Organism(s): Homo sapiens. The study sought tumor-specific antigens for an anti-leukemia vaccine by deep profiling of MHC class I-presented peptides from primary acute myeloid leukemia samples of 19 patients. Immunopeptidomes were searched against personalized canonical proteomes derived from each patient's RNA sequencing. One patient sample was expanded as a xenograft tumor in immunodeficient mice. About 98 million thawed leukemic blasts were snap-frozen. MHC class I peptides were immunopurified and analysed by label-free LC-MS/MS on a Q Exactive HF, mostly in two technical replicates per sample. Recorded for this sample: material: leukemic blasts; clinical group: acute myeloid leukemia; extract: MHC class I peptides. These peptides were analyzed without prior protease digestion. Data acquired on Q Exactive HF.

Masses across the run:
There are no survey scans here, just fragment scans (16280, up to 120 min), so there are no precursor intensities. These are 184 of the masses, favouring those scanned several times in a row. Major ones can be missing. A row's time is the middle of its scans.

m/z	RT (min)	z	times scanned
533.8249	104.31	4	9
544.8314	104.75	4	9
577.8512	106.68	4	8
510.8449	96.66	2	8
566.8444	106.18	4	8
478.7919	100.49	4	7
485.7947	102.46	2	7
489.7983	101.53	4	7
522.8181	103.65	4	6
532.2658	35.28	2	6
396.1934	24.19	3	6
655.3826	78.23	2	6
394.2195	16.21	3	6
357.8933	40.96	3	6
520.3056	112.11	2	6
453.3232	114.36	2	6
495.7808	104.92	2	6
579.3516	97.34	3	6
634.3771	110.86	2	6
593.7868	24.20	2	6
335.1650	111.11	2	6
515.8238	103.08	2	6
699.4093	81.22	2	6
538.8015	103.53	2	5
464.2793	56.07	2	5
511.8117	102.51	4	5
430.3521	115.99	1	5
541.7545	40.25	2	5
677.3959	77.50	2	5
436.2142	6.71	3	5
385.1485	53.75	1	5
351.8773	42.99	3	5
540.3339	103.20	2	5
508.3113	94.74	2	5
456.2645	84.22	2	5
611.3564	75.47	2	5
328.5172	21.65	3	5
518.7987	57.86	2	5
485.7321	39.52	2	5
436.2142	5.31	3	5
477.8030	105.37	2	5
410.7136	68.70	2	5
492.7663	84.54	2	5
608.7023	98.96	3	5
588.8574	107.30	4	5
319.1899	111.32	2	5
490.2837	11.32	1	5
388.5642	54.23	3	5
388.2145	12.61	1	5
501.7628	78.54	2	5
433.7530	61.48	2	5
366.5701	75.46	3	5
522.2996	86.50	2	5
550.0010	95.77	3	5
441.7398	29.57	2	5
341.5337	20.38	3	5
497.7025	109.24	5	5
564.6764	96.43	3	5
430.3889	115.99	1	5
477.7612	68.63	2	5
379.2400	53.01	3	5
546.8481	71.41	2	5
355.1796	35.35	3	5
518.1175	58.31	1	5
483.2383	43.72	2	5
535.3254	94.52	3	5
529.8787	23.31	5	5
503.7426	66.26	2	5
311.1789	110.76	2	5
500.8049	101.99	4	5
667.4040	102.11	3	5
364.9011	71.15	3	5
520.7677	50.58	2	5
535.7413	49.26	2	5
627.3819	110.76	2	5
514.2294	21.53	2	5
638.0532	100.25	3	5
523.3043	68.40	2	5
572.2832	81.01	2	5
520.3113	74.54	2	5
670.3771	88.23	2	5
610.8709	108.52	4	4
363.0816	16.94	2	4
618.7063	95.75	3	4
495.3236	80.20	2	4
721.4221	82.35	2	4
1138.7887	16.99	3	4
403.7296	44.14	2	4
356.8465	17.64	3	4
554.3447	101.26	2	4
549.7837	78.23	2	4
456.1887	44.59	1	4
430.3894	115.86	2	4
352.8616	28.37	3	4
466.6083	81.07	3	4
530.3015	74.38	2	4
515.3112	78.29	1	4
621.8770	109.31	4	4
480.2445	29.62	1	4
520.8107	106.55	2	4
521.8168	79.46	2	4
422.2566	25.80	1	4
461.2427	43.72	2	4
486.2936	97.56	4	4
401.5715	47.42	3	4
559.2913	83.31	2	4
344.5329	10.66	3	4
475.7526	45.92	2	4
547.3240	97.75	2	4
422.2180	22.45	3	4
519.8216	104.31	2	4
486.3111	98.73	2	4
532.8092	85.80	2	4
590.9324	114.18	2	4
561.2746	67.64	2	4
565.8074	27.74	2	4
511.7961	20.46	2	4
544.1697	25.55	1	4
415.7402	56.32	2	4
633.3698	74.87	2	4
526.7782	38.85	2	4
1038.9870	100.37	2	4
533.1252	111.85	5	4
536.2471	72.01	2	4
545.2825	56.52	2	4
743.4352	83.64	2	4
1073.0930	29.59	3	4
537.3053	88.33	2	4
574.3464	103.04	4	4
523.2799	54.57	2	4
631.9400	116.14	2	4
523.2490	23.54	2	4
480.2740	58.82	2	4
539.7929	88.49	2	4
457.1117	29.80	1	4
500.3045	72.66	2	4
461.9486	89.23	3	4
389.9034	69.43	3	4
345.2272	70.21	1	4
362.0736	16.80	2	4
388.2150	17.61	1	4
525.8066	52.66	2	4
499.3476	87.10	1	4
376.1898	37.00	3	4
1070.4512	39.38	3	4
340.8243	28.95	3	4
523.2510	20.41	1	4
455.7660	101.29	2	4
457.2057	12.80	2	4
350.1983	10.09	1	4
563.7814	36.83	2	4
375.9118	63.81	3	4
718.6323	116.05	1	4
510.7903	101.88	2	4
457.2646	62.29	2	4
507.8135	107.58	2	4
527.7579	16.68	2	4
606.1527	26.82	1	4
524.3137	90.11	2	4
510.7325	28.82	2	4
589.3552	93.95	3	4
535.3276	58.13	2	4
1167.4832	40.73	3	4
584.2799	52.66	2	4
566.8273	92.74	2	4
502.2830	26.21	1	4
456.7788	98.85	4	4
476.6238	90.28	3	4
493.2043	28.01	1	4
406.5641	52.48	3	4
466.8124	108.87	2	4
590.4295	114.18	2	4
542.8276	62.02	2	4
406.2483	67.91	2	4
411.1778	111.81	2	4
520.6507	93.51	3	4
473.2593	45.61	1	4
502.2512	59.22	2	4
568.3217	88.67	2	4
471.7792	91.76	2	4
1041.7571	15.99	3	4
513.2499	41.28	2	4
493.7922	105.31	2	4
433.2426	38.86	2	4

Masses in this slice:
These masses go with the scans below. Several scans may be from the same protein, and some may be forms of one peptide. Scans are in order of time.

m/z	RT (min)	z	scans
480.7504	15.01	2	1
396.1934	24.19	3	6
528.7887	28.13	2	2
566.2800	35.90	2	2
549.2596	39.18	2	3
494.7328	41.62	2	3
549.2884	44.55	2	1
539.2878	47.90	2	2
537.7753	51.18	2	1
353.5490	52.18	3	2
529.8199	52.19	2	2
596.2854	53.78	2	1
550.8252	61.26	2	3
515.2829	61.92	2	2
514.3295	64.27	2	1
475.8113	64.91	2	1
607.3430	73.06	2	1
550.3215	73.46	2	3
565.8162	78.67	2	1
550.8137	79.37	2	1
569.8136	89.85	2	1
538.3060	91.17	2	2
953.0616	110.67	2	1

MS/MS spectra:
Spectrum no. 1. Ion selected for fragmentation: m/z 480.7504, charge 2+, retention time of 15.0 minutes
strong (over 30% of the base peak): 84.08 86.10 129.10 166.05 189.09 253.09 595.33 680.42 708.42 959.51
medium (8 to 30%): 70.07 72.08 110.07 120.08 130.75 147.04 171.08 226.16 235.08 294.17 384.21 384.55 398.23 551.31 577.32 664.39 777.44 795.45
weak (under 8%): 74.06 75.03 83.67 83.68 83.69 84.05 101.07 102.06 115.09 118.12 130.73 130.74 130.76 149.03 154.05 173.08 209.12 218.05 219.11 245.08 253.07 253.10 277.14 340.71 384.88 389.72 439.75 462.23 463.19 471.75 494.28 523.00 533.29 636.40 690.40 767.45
Candidate peptides:
#1 HRVTTISM(ox) (prob. 90%)
Source protein: Protein virilizer homolog (VIRMA, Q69YN4)
Marked peaks: 72.08 imm(V) | 74.06 imm(T) | 86.10 imm(L/I) | 102.06 y1-CH4SO | 110.07 imm(H) | 166.05 y1 | 189.09 y2-CH4SO | 235.08 y2-H2O | 253.09 y2 | 277.14 b2-NH3 | 294.17 b2 | 398.23 b7(2+) | 471.75 parent-H2O(2+) | 494.28 b4 | 577.32 b5-H2O | 595.33 b5 | 680.42 a6 | 690.40 b6-H2O | 708.42 b6 | 767.45 a7 | 777.44 b7-H2O | 795.45 b7

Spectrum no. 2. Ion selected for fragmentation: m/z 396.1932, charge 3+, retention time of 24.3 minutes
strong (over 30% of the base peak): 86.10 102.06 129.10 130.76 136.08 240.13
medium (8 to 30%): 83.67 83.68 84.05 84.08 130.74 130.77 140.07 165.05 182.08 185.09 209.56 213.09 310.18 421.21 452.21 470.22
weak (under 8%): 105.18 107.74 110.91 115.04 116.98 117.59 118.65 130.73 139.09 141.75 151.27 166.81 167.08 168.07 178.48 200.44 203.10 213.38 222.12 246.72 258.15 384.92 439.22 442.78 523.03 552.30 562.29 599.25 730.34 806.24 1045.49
Candidate peptides:
#1 KEM(ox)TEIEKY (prob. 99%)
Source protein: ATP-binding cassette sub-family B member 10, mitochondrial (ABCB10, Q9NRK6)
Marked peaks: 84.05 imm(E-H2O) | 84.08 imm(K-NH3) | 86.10 imm(L/I) | 102.06 imm(E) | 136.08 imm(Y) | 182.08 y1 | 240.13 b2-H2O | 258.15 b2 | 310.18 y2 | 421.21 y3-H2O | 439.22 y3 | 552.30 y4

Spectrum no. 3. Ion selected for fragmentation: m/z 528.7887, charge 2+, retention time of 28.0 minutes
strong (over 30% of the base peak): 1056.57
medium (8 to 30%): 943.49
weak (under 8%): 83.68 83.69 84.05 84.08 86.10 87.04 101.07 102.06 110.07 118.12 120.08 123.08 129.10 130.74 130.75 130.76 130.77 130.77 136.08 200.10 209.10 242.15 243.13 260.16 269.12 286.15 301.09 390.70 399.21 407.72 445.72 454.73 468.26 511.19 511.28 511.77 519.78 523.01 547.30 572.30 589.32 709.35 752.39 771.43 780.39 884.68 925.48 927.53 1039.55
Candidate peptides:
#1 ERFRHAQL (prob. 99%)
Source protein: N-acylglucosamine 2-epimerase (RENBP, P51606)
Marked peaks: 84.05 imm(E-H2O) | 86.10 imm(L/I) | 101.07 imm(Q) | 102.06 a1 | 110.07 imm(H) | 120.08 imm(F) | 242.15 y2-H2O | 243.13 y2-NH3 | 260.16 y2 | 269.12 b2-NH3 | 286.15 b2 | 390.70 b6-NH3(2+) | 399.21 b6(2+) | 454.73 b7-NH3(2+) | 468.26 y4 | 519.78 parent-H2O(2+) | 572.30 b4-NH3 | 589.32 b4 | 709.35 b5-NH3 | 771.43 y6 | 780.39 b6-NH3 | 925.48 b7 | 927.53 y7 | 1056.57 parent

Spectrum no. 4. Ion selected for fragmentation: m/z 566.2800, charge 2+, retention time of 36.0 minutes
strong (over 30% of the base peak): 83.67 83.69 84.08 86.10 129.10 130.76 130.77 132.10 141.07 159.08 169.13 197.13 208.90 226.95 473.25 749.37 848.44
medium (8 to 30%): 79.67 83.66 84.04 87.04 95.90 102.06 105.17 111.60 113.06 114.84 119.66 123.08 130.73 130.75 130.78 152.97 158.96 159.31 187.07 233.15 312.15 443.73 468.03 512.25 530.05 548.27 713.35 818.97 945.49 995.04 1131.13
Candidate peptides:
#1 GEPVDDKSATL (prob. 99%)
Source protein: Dynamin-1-like protein (DNM1L, O00429)
Marked peaks: 84.04 imm(E-H2O) | 84.08 imm(K-NH3) | 86.10 imm(L/I) | 102.06 imm(E) | 132.10 y1 | 159.08 a2 | 187.07 b2 | 233.15 y2 | 312.15 PVD internal | 473.25 y9(2+) | 749.37 y7 | 848.44 y8 | 945.49 y9

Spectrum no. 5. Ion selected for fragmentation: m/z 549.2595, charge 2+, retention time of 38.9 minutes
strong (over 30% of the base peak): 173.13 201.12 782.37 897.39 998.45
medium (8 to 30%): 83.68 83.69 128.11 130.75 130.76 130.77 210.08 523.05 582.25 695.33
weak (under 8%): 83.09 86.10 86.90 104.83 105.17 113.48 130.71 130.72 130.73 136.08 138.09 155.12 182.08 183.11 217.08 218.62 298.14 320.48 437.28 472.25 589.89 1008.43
Candidate peptides:
#1 VTDSIRDEY (prob. 99%)
Source protein: Dynamin-1-like protein (DNM1L, O00429)
Marked peaks: 86.10 imm(L/I) | 136.08 imm(Y) | 173.13 a2 | 182.08 y1 | 183.11 b2-H2O | 201.12 b2 | 217.08 TD internal | 298.14 b3-H2O | 472.25 DSIR internal | 582.25 y4 | 695.33 y5 | 782.37 y6 | 897.39 y7 | 998.45 y8

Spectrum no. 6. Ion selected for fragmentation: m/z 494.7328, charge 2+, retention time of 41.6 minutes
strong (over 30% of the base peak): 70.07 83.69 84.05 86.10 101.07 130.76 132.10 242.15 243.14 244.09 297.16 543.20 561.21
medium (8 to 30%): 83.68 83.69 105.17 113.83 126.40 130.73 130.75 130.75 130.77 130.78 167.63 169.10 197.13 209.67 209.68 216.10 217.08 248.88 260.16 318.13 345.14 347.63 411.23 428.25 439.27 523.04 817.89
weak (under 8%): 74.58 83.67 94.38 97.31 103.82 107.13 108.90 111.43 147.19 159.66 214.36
Candidate peptides:
#1 NETDTPAQL (prob. 99%)
Source protein: Small ubiquitin-related modifier 2 (SUMO2, P61956) (or a close relative)
Marked peaks: 70.07 imm(P) | 84.05 imm(E-H2O) | 86.10 imm(L/I) | 101.07 imm(Q) | 132.10 y1 | 169.10 PA internal | 216.10 a2 | 217.08 TD internal | 242.15 y2-H2O | 243.14 y2-NH3 | 244.09 b2 | 260.16 y2 | 297.16 PAQ internal | 318.13 TDT internal | 345.14 b3 | 411.23 y4-NH3 | 428.25 y4 | 543.20 b5-H2O | 561.21 b5

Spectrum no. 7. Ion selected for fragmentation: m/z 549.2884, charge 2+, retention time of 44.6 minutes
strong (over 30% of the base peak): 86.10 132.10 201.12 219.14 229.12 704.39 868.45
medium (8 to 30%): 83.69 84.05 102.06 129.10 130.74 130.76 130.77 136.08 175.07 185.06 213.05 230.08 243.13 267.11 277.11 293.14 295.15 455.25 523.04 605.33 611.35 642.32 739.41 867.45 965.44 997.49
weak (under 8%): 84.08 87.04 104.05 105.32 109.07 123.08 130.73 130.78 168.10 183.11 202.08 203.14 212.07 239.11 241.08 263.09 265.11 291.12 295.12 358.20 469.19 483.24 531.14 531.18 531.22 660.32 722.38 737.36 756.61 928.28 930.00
Candidate peptides: no peptide assigned

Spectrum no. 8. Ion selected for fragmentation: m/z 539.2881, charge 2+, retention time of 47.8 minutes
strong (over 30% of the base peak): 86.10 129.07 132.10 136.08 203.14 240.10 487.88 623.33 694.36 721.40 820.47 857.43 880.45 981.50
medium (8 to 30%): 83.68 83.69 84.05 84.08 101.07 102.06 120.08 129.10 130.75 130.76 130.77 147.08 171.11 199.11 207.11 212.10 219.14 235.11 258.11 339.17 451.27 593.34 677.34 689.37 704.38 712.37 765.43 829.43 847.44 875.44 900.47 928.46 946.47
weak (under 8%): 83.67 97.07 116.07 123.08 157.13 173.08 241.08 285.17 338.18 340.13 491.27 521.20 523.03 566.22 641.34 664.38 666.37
Candidate peptides:
#1 EQVQRAYAL (prob. 99%)
Source protein: BTB/POZ domain-containing protein 7 (BTBD7, Q9P203)
Marked peaks: 84.05 imm(E-H2O) | 86.10 imm(L/I) | 101.07 imm(Q) | 102.06 a1 | 132.10 y1 | 136.08 imm(Y) | 203.14 y2 | 207.11 AY-CO internal | 235.11 AY internal | 240.10 b2-H2O | 241.08 b2-NH3 | 258.11 b2 | 285.17 QR internal | 339.17 b3-H2O | 593.34 y5 | 623.33 b5-H2O | 641.34 b5 | 694.36 b6-H2O | 704.38 y6-NH3 | 712.37 b6 | 721.40 y6 | 820.47 y7 | 847.44 a7 | 857.43 b7-H2O | 875.44 b7 | 928.46 b8-H2O | 946.47 b8

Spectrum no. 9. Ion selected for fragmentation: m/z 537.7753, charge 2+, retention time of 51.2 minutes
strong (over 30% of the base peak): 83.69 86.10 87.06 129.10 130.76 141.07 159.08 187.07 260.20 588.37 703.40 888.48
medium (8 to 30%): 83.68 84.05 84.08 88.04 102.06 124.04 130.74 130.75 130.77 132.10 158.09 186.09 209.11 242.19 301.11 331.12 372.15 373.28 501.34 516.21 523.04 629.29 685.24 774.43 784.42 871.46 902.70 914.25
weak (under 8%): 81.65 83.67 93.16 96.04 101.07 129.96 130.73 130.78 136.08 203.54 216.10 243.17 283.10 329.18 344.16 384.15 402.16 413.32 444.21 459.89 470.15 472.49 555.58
Candidate peptides:
#1 GENADSQIKL (prob. 99%)
Source protein: Histone H1.0 (H1-0, P07305)
Marked peaks: 84.05 imm(E-H2O) | 84.08 imm(K-NH3) | 86.10 imm(L/I) | 87.06 imm(N) | 88.04 imm(D) | 101.07 imm(Q) | 102.06 imm(E) | 132.10 y1 | 158.09 NA-CO internal | 159.08 a2 | 186.09 NA internal | 187.07 b2 | 216.10 SQ internal | 242.19 y2-H2O | 243.17 y2-NH3 | 260.20 y2 | 283.10 b3-H2O | 301.11 b3 | 329.18 SQI internal | 331.12 DSQ internal | 344.16 a4 | 372.15 b4 | 373.28 y3 | 402.16 ADSQ internal | 444.21 DSQI internal | 470.15 b5-NH3 | 501.34 y4 | 588.37 y5 | 685.24 b7-NH3 | 703.40 y6 | 774.43 y7 | 871.46 y8-NH3 | 888.48 y8

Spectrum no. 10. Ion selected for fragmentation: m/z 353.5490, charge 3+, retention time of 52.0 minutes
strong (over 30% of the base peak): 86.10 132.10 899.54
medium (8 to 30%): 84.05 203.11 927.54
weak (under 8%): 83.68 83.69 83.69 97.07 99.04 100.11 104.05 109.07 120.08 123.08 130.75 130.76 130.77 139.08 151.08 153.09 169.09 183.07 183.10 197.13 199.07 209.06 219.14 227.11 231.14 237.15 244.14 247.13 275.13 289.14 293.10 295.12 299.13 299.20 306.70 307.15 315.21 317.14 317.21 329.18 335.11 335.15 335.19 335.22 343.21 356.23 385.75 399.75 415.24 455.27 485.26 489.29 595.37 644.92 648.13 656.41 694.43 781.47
Candidate peptides:
#1 SRVIRVSEL (prob. 99%)
Source protein: Kinesin-like protein KIF20B (KIF20B, Q96Q89)
Marked peaks: 84.05 imm(E-H2O) | 86.10 imm(L/I) | 132.10 y1 | 227.11 b2-NH3 | 244.14 b2 | 306.70 b5(2+) | 315.21 a3 | 343.21 b3 | 356.23 b6(2+) | 399.75 b7(2+) | 455.27 b8-H2O(2+) | 595.37 b5-NH3 | 694.43 b6-NH3 | 781.47 b7-NH3 | 899.54 a8 | 927.54 b8

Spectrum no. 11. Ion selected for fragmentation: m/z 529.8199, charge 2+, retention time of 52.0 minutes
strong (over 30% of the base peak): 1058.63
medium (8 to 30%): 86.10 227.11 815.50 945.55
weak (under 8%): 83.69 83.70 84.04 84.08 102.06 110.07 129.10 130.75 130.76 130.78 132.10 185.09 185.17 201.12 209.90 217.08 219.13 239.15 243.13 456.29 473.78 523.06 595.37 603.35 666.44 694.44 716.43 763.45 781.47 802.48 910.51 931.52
Candidate peptides:
#1 SRVIRVSEL (prob. 99%)
Source protein: Kinesin-like protein KIF20B (KIF20B, Q96Q89)
Marked peaks: 84.04 imm(E-H2O) | 86.10 imm(L/I) | 102.06 imm(E) | 132.10 y1 | 227.11 b2-NH3 | 243.13 y2-H2O | 456.29 b4 | 595.37 b5-NH3 | 603.35 y5 | 694.44 b6-NH3 | 716.43 y6 | 781.47 b7-NH3 | 815.50 y7 | 910.51 b8-NH3 | 1058.63 parent

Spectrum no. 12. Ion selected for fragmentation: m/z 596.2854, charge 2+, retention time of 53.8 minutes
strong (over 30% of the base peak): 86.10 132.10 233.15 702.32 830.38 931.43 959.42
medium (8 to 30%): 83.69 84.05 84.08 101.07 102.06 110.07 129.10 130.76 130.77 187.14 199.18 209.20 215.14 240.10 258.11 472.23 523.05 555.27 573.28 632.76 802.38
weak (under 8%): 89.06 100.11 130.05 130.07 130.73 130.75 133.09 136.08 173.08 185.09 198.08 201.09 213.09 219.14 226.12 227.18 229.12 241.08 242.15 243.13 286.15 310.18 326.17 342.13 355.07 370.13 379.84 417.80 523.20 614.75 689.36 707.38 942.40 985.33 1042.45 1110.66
Candidate peptides:
#1 REWTEQETL (prob. 99%)
Source protein: SWI/SNF complex subunit SMARCC2 (SMARCC2, Q8TAQ2) (or a close relative)
Marked peaks: 84.05 imm(E-H2O) | 86.10 imm(L/I) | 101.07 imm(Q) | 102.06 imm(E) | 132.10 y1 | 215.14 y2-H2O | 233.15 y2 | 240.10 EQ-H2O internal | 258.11 EQ internal | 286.15 b2 | 472.23 b3 | 555.27 b4-H2O | 573.28 b4 | 702.32 b5 | 802.38 a6 | 830.38 b6 | 931.43 a7 | 942.40 b7-NH3 | 959.42 b7 | 1042.45 b8-H2O

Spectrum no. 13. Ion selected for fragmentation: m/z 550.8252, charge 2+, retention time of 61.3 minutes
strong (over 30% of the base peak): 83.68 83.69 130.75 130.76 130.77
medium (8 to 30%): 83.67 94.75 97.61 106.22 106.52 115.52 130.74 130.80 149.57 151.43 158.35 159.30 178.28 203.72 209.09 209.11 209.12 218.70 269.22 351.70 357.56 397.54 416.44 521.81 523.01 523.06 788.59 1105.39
Candidate peptides: unknown

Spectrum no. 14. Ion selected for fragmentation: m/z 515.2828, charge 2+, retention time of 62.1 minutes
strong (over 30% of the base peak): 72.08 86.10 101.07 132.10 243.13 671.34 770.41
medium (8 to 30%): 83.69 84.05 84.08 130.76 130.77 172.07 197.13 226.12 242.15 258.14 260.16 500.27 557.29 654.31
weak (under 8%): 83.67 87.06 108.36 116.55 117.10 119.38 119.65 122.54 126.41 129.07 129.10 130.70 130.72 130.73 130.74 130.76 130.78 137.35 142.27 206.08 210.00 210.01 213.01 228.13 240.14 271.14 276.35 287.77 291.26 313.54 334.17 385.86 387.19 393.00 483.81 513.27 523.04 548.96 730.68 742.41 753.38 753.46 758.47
Candidate peptides:
#1 KEEIGNVQL (prob. 99%)
Source protein: Kinectin (KTN1, Q86UP2)
Marked peaks: 72.08 imm(V) | 84.05 imm(E-H2O) | 84.08 imm(K-NH3) | 86.10 imm(L/I) | 87.06 imm(N) | 101.07 imm(Q) | 132.10 y1 | 172.07 GN internal | 228.13 VQ internal | 240.14 b2-H2O | 242.15 y2-H2O | 243.13 y2-NH3 | 258.14 b2 | 260.16 y2 | 271.14 GNV internal | 387.19 b3 | 500.27 b4 | 513.27 y5-NH3 | 557.29 b5 | 654.31 b6-NH3 | 671.34 b6 | 742.41 a7 | 753.38 b7-NH3 | 770.41 b7

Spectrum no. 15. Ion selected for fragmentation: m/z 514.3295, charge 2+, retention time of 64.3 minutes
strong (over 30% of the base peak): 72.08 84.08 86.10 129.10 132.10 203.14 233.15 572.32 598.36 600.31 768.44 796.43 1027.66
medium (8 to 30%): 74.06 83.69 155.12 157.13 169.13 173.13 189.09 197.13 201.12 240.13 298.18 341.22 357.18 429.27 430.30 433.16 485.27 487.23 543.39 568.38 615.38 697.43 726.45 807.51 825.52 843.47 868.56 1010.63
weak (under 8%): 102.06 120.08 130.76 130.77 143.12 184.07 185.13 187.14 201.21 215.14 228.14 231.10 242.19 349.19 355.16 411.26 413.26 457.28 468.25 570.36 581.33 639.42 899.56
Candidate peptides:
#1 KENIIKVAI (prob. 99%)
Source protein: Spliceosome associated factor 3, U4/U6 recycling protein (SART3, Q15020)
Marked peaks: 72.08 imm(V) | 84.08 imm(K-NH3) | 86.10 imm(L/I) | 102.06 imm(E) | 132.10 y1 | 185.13 y2-H2O | 203.14 y2 | 240.13 b2-H2O | 341.22 NII internal | 355.16 b3-NH3 | 357.18 ENI internal | 413.26 b7(2+) | 430.30 y4 | 457.28 a4 | 468.25 b4-NH3 | 485.27 b4 | 543.39 y5 | 570.36 a5 | 581.33 b5-NH3 | 598.36 b5 | 726.45 b6 | 807.51 b7-H2O | 825.52 b7 | 899.56 y8 | 1027.66 parent

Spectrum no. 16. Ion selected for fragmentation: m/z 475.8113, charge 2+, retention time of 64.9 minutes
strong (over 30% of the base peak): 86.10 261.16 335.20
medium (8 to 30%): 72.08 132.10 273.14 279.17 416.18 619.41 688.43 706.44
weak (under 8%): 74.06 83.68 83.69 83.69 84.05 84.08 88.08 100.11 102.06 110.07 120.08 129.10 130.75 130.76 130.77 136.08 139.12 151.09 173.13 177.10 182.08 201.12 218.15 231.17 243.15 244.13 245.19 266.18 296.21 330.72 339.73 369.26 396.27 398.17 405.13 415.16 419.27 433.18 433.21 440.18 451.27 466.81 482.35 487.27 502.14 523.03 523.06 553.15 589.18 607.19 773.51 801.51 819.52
Candidate peptides:
#1 VRIIHSLI (prob. 98%)
Source protein: Sterile alpha motif domain-containing protein 9 (SAMD9, Q5K651)
Marked peaks: 72.08 imm(V) | 86.10 imm(L/I) | 110.07 imm(H) | 132.10 y1 | 245.19 y2 | 369.26 b3 | 451.27 y4-H2O | 466.81 parent-H2O(2+) | 482.35 b4 | 619.41 b5 | 688.43 b6-H2O | 706.44 b6 | 801.51 b7-H2O | 819.52 b7

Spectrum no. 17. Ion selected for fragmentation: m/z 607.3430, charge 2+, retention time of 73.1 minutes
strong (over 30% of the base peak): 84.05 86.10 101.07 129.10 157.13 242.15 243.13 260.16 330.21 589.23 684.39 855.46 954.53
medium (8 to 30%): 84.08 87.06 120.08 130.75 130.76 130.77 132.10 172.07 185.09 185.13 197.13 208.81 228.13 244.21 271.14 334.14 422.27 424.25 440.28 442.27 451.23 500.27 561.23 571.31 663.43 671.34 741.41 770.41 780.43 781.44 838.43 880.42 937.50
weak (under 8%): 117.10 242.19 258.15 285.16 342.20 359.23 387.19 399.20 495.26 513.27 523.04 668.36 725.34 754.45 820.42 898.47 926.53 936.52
Relative to scan 14, this peptide measures about 184.12 Da heavier. Shared peaks include that scan's y1 and y2. Moved by the same mass: that scan's b2 to 442.27 (b4 here), b3 to 571.31 (b5 here), b4 to 684.39 (b6 here), b5 to 741.41 (b7 here), b6 to 855.46 (b8 here).
Candidate peptides:
#1 ALKEEIGNVQL (prob. 99%)
Source protein: Kinectin (KTN1, Q86UP2)
Marked peaks: 84.05 imm(E-H2O) | 84.08 imm(K-NH3) | 86.10 imm(L/I) | 87.06 imm(N) | 101.07 imm(Q) | 132.10 y1 | 157.13 a2 | 172.07 GN internal | 185.13 b2 | 228.13 VQ internal | 242.15 y2-H2O | 242.19 LK internal | 243.13 y2-NH3 | 258.15 KE internal | 260.16 y2 | 271.14 GNV internal | 285.16 IGN internal | 342.20 y3-NH3 | 359.23 y3 | 387.19 KEE internal | 399.20 GNVQ internal | 424.25 b4-H2O | 442.27 b4 | 500.27 LKEE internal | 513.27 y5-NH3 | 571.31 b5 | 684.39 b6 | 741.41 b7 | 838.43 b8-NH3 | 855.46 b8 | 926.53 a9 | 936.52 b9-H2O | 937.50 b9-NH3 | 954.53 b9

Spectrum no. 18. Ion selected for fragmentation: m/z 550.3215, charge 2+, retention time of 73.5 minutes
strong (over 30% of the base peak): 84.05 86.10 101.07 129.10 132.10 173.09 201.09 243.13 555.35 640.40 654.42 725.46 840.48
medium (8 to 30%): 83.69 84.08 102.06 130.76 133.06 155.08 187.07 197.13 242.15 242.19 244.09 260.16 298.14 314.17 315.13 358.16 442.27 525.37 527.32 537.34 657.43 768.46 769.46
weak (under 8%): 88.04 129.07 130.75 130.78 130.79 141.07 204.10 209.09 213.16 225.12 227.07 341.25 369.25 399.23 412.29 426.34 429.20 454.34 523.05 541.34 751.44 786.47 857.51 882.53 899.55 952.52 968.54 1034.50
Candidate peptides:
#1 AELKIVADQL (prob. 99%)
Source protein: IST1 homolog (IST1, P53990)
Marked peaks: 84.05 imm(E-H2O) | 84.08 imm(K-NH3) | 86.10 imm(L/I) | 88.04 imm(D) | 101.07 imm(Q) | 102.06 imm(E) | 132.10 y1 | 173.09 a2 | 187.07 AD internal | 201.09 b2 | 213.16 IV internal | 242.15 y2-H2O | 242.19 LK internal | 243.13 y2-NH3 | 244.09 DQ internal | 260.16 y2 | 314.17 b3 | 315.13 ADQ internal | 341.25 KIV internal | 358.16 y3-NH3 | 399.23 IVAD internal | 412.29 KIVA internal | 429.20 y4-NH3 | 442.27 b4 | 454.34 LKIV internal | 537.34 b5-H2O | 555.35 b5 | 654.42 b6 | 725.46 b7 | 768.46 y7-H2O | 786.47 y7 | 840.48 b8 | 882.53 y8-NH3 | 899.55 y8 | 968.54 b9

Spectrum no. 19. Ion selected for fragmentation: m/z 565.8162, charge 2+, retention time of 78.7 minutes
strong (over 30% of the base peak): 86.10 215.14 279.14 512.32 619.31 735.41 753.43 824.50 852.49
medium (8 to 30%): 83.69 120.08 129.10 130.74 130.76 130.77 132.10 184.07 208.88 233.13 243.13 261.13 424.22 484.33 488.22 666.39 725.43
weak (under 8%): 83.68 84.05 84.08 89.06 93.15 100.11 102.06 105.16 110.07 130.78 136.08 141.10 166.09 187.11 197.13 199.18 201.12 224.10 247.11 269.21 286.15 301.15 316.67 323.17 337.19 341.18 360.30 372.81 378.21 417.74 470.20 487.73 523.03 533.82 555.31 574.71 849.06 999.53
Candidate peptides:
#1 RELLPGSVM(ox)L (prob. 99%)
Source protein: Interferon-induced 35 kDa protein (IFI35, P80217)
Marked peaks: 84.05 imm(E-H2O) | 86.10 imm(L/I) | 102.06 imm(E) | 132.10 y1 | 187.11 SV internal | 215.14 y2-CH4SO | 243.13 EL internal | 247.11 VM(ox) internal | 261.13 y2-H2O | 279.14 y2 | 286.15 b2 | 341.18 PGSV internal | 378.21 y3 | 417.74 b8-H2O(2+) | 484.33 a4 | 488.22 PGSVM(ox) internal | 512.32 b4 | 533.82 parent-CH4SO(2+) | 555.31 y6-CH4SO | 619.31 y6 | 666.39 b6 | 725.43 a7 | 735.41 b7-H2O | 753.43 b7 | 824.50 a8 | 852.49 b8 | 999.53 b9

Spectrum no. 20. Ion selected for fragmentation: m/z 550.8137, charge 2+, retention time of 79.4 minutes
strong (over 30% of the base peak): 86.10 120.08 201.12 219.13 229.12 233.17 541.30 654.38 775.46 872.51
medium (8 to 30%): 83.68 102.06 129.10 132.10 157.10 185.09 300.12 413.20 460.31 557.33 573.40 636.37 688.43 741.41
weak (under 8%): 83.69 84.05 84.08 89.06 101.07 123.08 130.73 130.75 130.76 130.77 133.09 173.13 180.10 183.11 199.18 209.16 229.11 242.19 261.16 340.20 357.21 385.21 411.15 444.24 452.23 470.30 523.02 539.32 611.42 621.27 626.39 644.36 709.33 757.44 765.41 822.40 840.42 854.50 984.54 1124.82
Candidate peptides:
#1 VEPSDLKISL (prob. 99%)
Source protein: Glycogen phosphorylase, liver form (PYGL, P06737)
Marked peaks: 84.05 imm(E-H2O) | 84.08 imm(K-NH3) | 86.10 imm(L/I) | 102.06 imm(E) | 132.10 y1 | 157.10 PS-CO internal | 185.09 PS internal | 201.12 a2 | 219.13 y2 | 229.12 b2 | 242.19 LK internal | 300.12 PSD internal | 357.21 DLK internal | 385.21 b7(2+) | 413.20 b4 | 444.24 SDLK internal | 460.31 y4 | 470.30 DLKI internal | 541.30 PSDLK internal | 573.40 y5 | 654.38 PSDLKI internal | 688.43 y6 | 757.44 y7-H2O | 775.46 y7 | 854.50 y8-H2O | 872.51 y8

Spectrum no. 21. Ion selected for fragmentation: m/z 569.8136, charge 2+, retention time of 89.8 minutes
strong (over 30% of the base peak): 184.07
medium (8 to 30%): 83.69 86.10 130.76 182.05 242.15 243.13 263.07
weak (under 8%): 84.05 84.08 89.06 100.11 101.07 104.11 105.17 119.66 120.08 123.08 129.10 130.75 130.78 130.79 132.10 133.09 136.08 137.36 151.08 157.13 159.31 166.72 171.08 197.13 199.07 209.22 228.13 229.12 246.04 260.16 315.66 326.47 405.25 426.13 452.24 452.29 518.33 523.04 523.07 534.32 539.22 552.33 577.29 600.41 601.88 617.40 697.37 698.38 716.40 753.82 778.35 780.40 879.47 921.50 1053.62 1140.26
Candidate peptides:
#1 DM(ox)YLKLVQL (prob. 99%)
Source protein: Fanconi anemia group A protein (FANCA, O15360)
Marked peaks: 84.05 imm(Q-NH3) | 84.08 imm(K-NH3) | 86.10 imm(L/I) | 101.07 imm(Q) | 132.10 y1 | 136.08 imm(Y) | 199.07 b2-CH4SO | 242.15 y2-H2O | 243.13 y2-NH3 | 260.16 y2 | 263.07 b2 | 405.25 YLK internal | 426.13 b3 | 518.33 YLKL internal | 539.22 b4 | 600.41 y5 | 716.40 b6-CH4SO | 780.40 b6 | 879.47 b7

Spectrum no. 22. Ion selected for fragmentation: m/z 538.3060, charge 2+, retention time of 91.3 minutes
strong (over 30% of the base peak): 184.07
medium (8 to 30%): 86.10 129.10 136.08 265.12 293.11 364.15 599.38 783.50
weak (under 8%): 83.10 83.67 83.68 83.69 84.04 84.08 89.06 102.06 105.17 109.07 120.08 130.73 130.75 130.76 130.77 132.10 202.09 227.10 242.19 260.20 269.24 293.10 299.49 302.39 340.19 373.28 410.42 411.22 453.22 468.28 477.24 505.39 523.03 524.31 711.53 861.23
Candidate peptides:
#1 YEALPELKL (prob. 99%)
Source protein: Glycogen phosphorylase, liver form (PYGL, P06737)
Marked peaks: 84.04 imm(E-H2O) | 84.08 imm(K-NH3) | 86.10 imm(L/I) | 102.06 imm(E) | 132.10 y1 | 136.08 imm(Y) | 227.10 PE internal | 242.19 y2-H2O | 260.20 y2 | 265.12 a2 | 293.11 b2 | 340.19 LPE internal | 364.15 b3 | 373.28 y3 | 411.22 EALP internal | 468.28 PELK internal | 477.24 b4 | 599.38 y5 | 783.50 y7

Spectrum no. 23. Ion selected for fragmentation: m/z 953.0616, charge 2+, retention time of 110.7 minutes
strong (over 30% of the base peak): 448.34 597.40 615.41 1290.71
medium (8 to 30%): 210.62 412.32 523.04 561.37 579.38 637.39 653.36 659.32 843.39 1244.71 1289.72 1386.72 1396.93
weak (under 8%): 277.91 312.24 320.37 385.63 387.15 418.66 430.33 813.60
Candidate peptides: no confident match

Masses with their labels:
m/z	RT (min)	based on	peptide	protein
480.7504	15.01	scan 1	HRVTTISM(ox)	VIRMA
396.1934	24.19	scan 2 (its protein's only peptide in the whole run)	KEM(ox)TEIEKY	ABCB10 (rests on one peptide)
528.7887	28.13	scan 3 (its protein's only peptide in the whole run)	ERFRHAQL	RENBP (rests on one peptide)
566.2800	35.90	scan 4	GEPVDDKSATL	DNM1L
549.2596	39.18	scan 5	VTDSIRDEY	DNM1L
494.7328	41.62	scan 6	NETDTPAQL	SUMO2 (or a close relative)
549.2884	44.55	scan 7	unknown	-
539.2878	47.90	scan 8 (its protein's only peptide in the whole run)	EQVQRAYAL	BTBD7 (rests on one peptide)
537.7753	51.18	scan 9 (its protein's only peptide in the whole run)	GENADSQIKL	H1-0 (rests on one peptide)
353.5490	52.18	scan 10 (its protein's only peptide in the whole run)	SRVIRVSEL	KIF20B (rests on one peptide)
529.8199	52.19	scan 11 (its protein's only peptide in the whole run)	SRVIRVSEL	KIF20B (rests on one peptide)
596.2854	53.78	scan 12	REWTEQETL	SMARCC2 (or a close relative)
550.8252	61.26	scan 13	unknown	-
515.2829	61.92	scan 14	KEEIGNVQL	KTN1
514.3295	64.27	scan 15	KENIIKVAI	SART3
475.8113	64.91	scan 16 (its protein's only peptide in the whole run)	VRIIHSLI	SAMD9 (rests on one peptide)
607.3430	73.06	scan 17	ALKEEIGNVQL	KTN1
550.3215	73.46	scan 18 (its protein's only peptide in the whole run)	AELKIVADQL	IST1 (rests on one peptide)
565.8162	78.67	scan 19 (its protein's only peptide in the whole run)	RELLPGSVM(ox)L	IFI35 (rests on one peptide)
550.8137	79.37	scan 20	VEPSDLKISL	PYGL
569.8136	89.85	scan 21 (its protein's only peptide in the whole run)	DM(ox)YLKLVQL	FANCA (rests on one peptide)
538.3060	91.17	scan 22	YEALPELKL	PYGL
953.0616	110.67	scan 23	unknown	-

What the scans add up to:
- Scans 4 and 5: 2 peptides of Dynamin-1-like protein (DNM1L, O00429). These scans cover residues 258-266 and 323-333 of its 736 residues.
- Scans 14 and 17: 2 peptides of Kinectin (KTN1, Q86UP2). These scans cover residues 840-850 of its 1357 residues.
- Scans 20 and 22: 2 peptides of Glycogen phosphorylase, liver form (PYGL, P06737). These scans cover residues 733-741 and 828-837 of its 847 residues.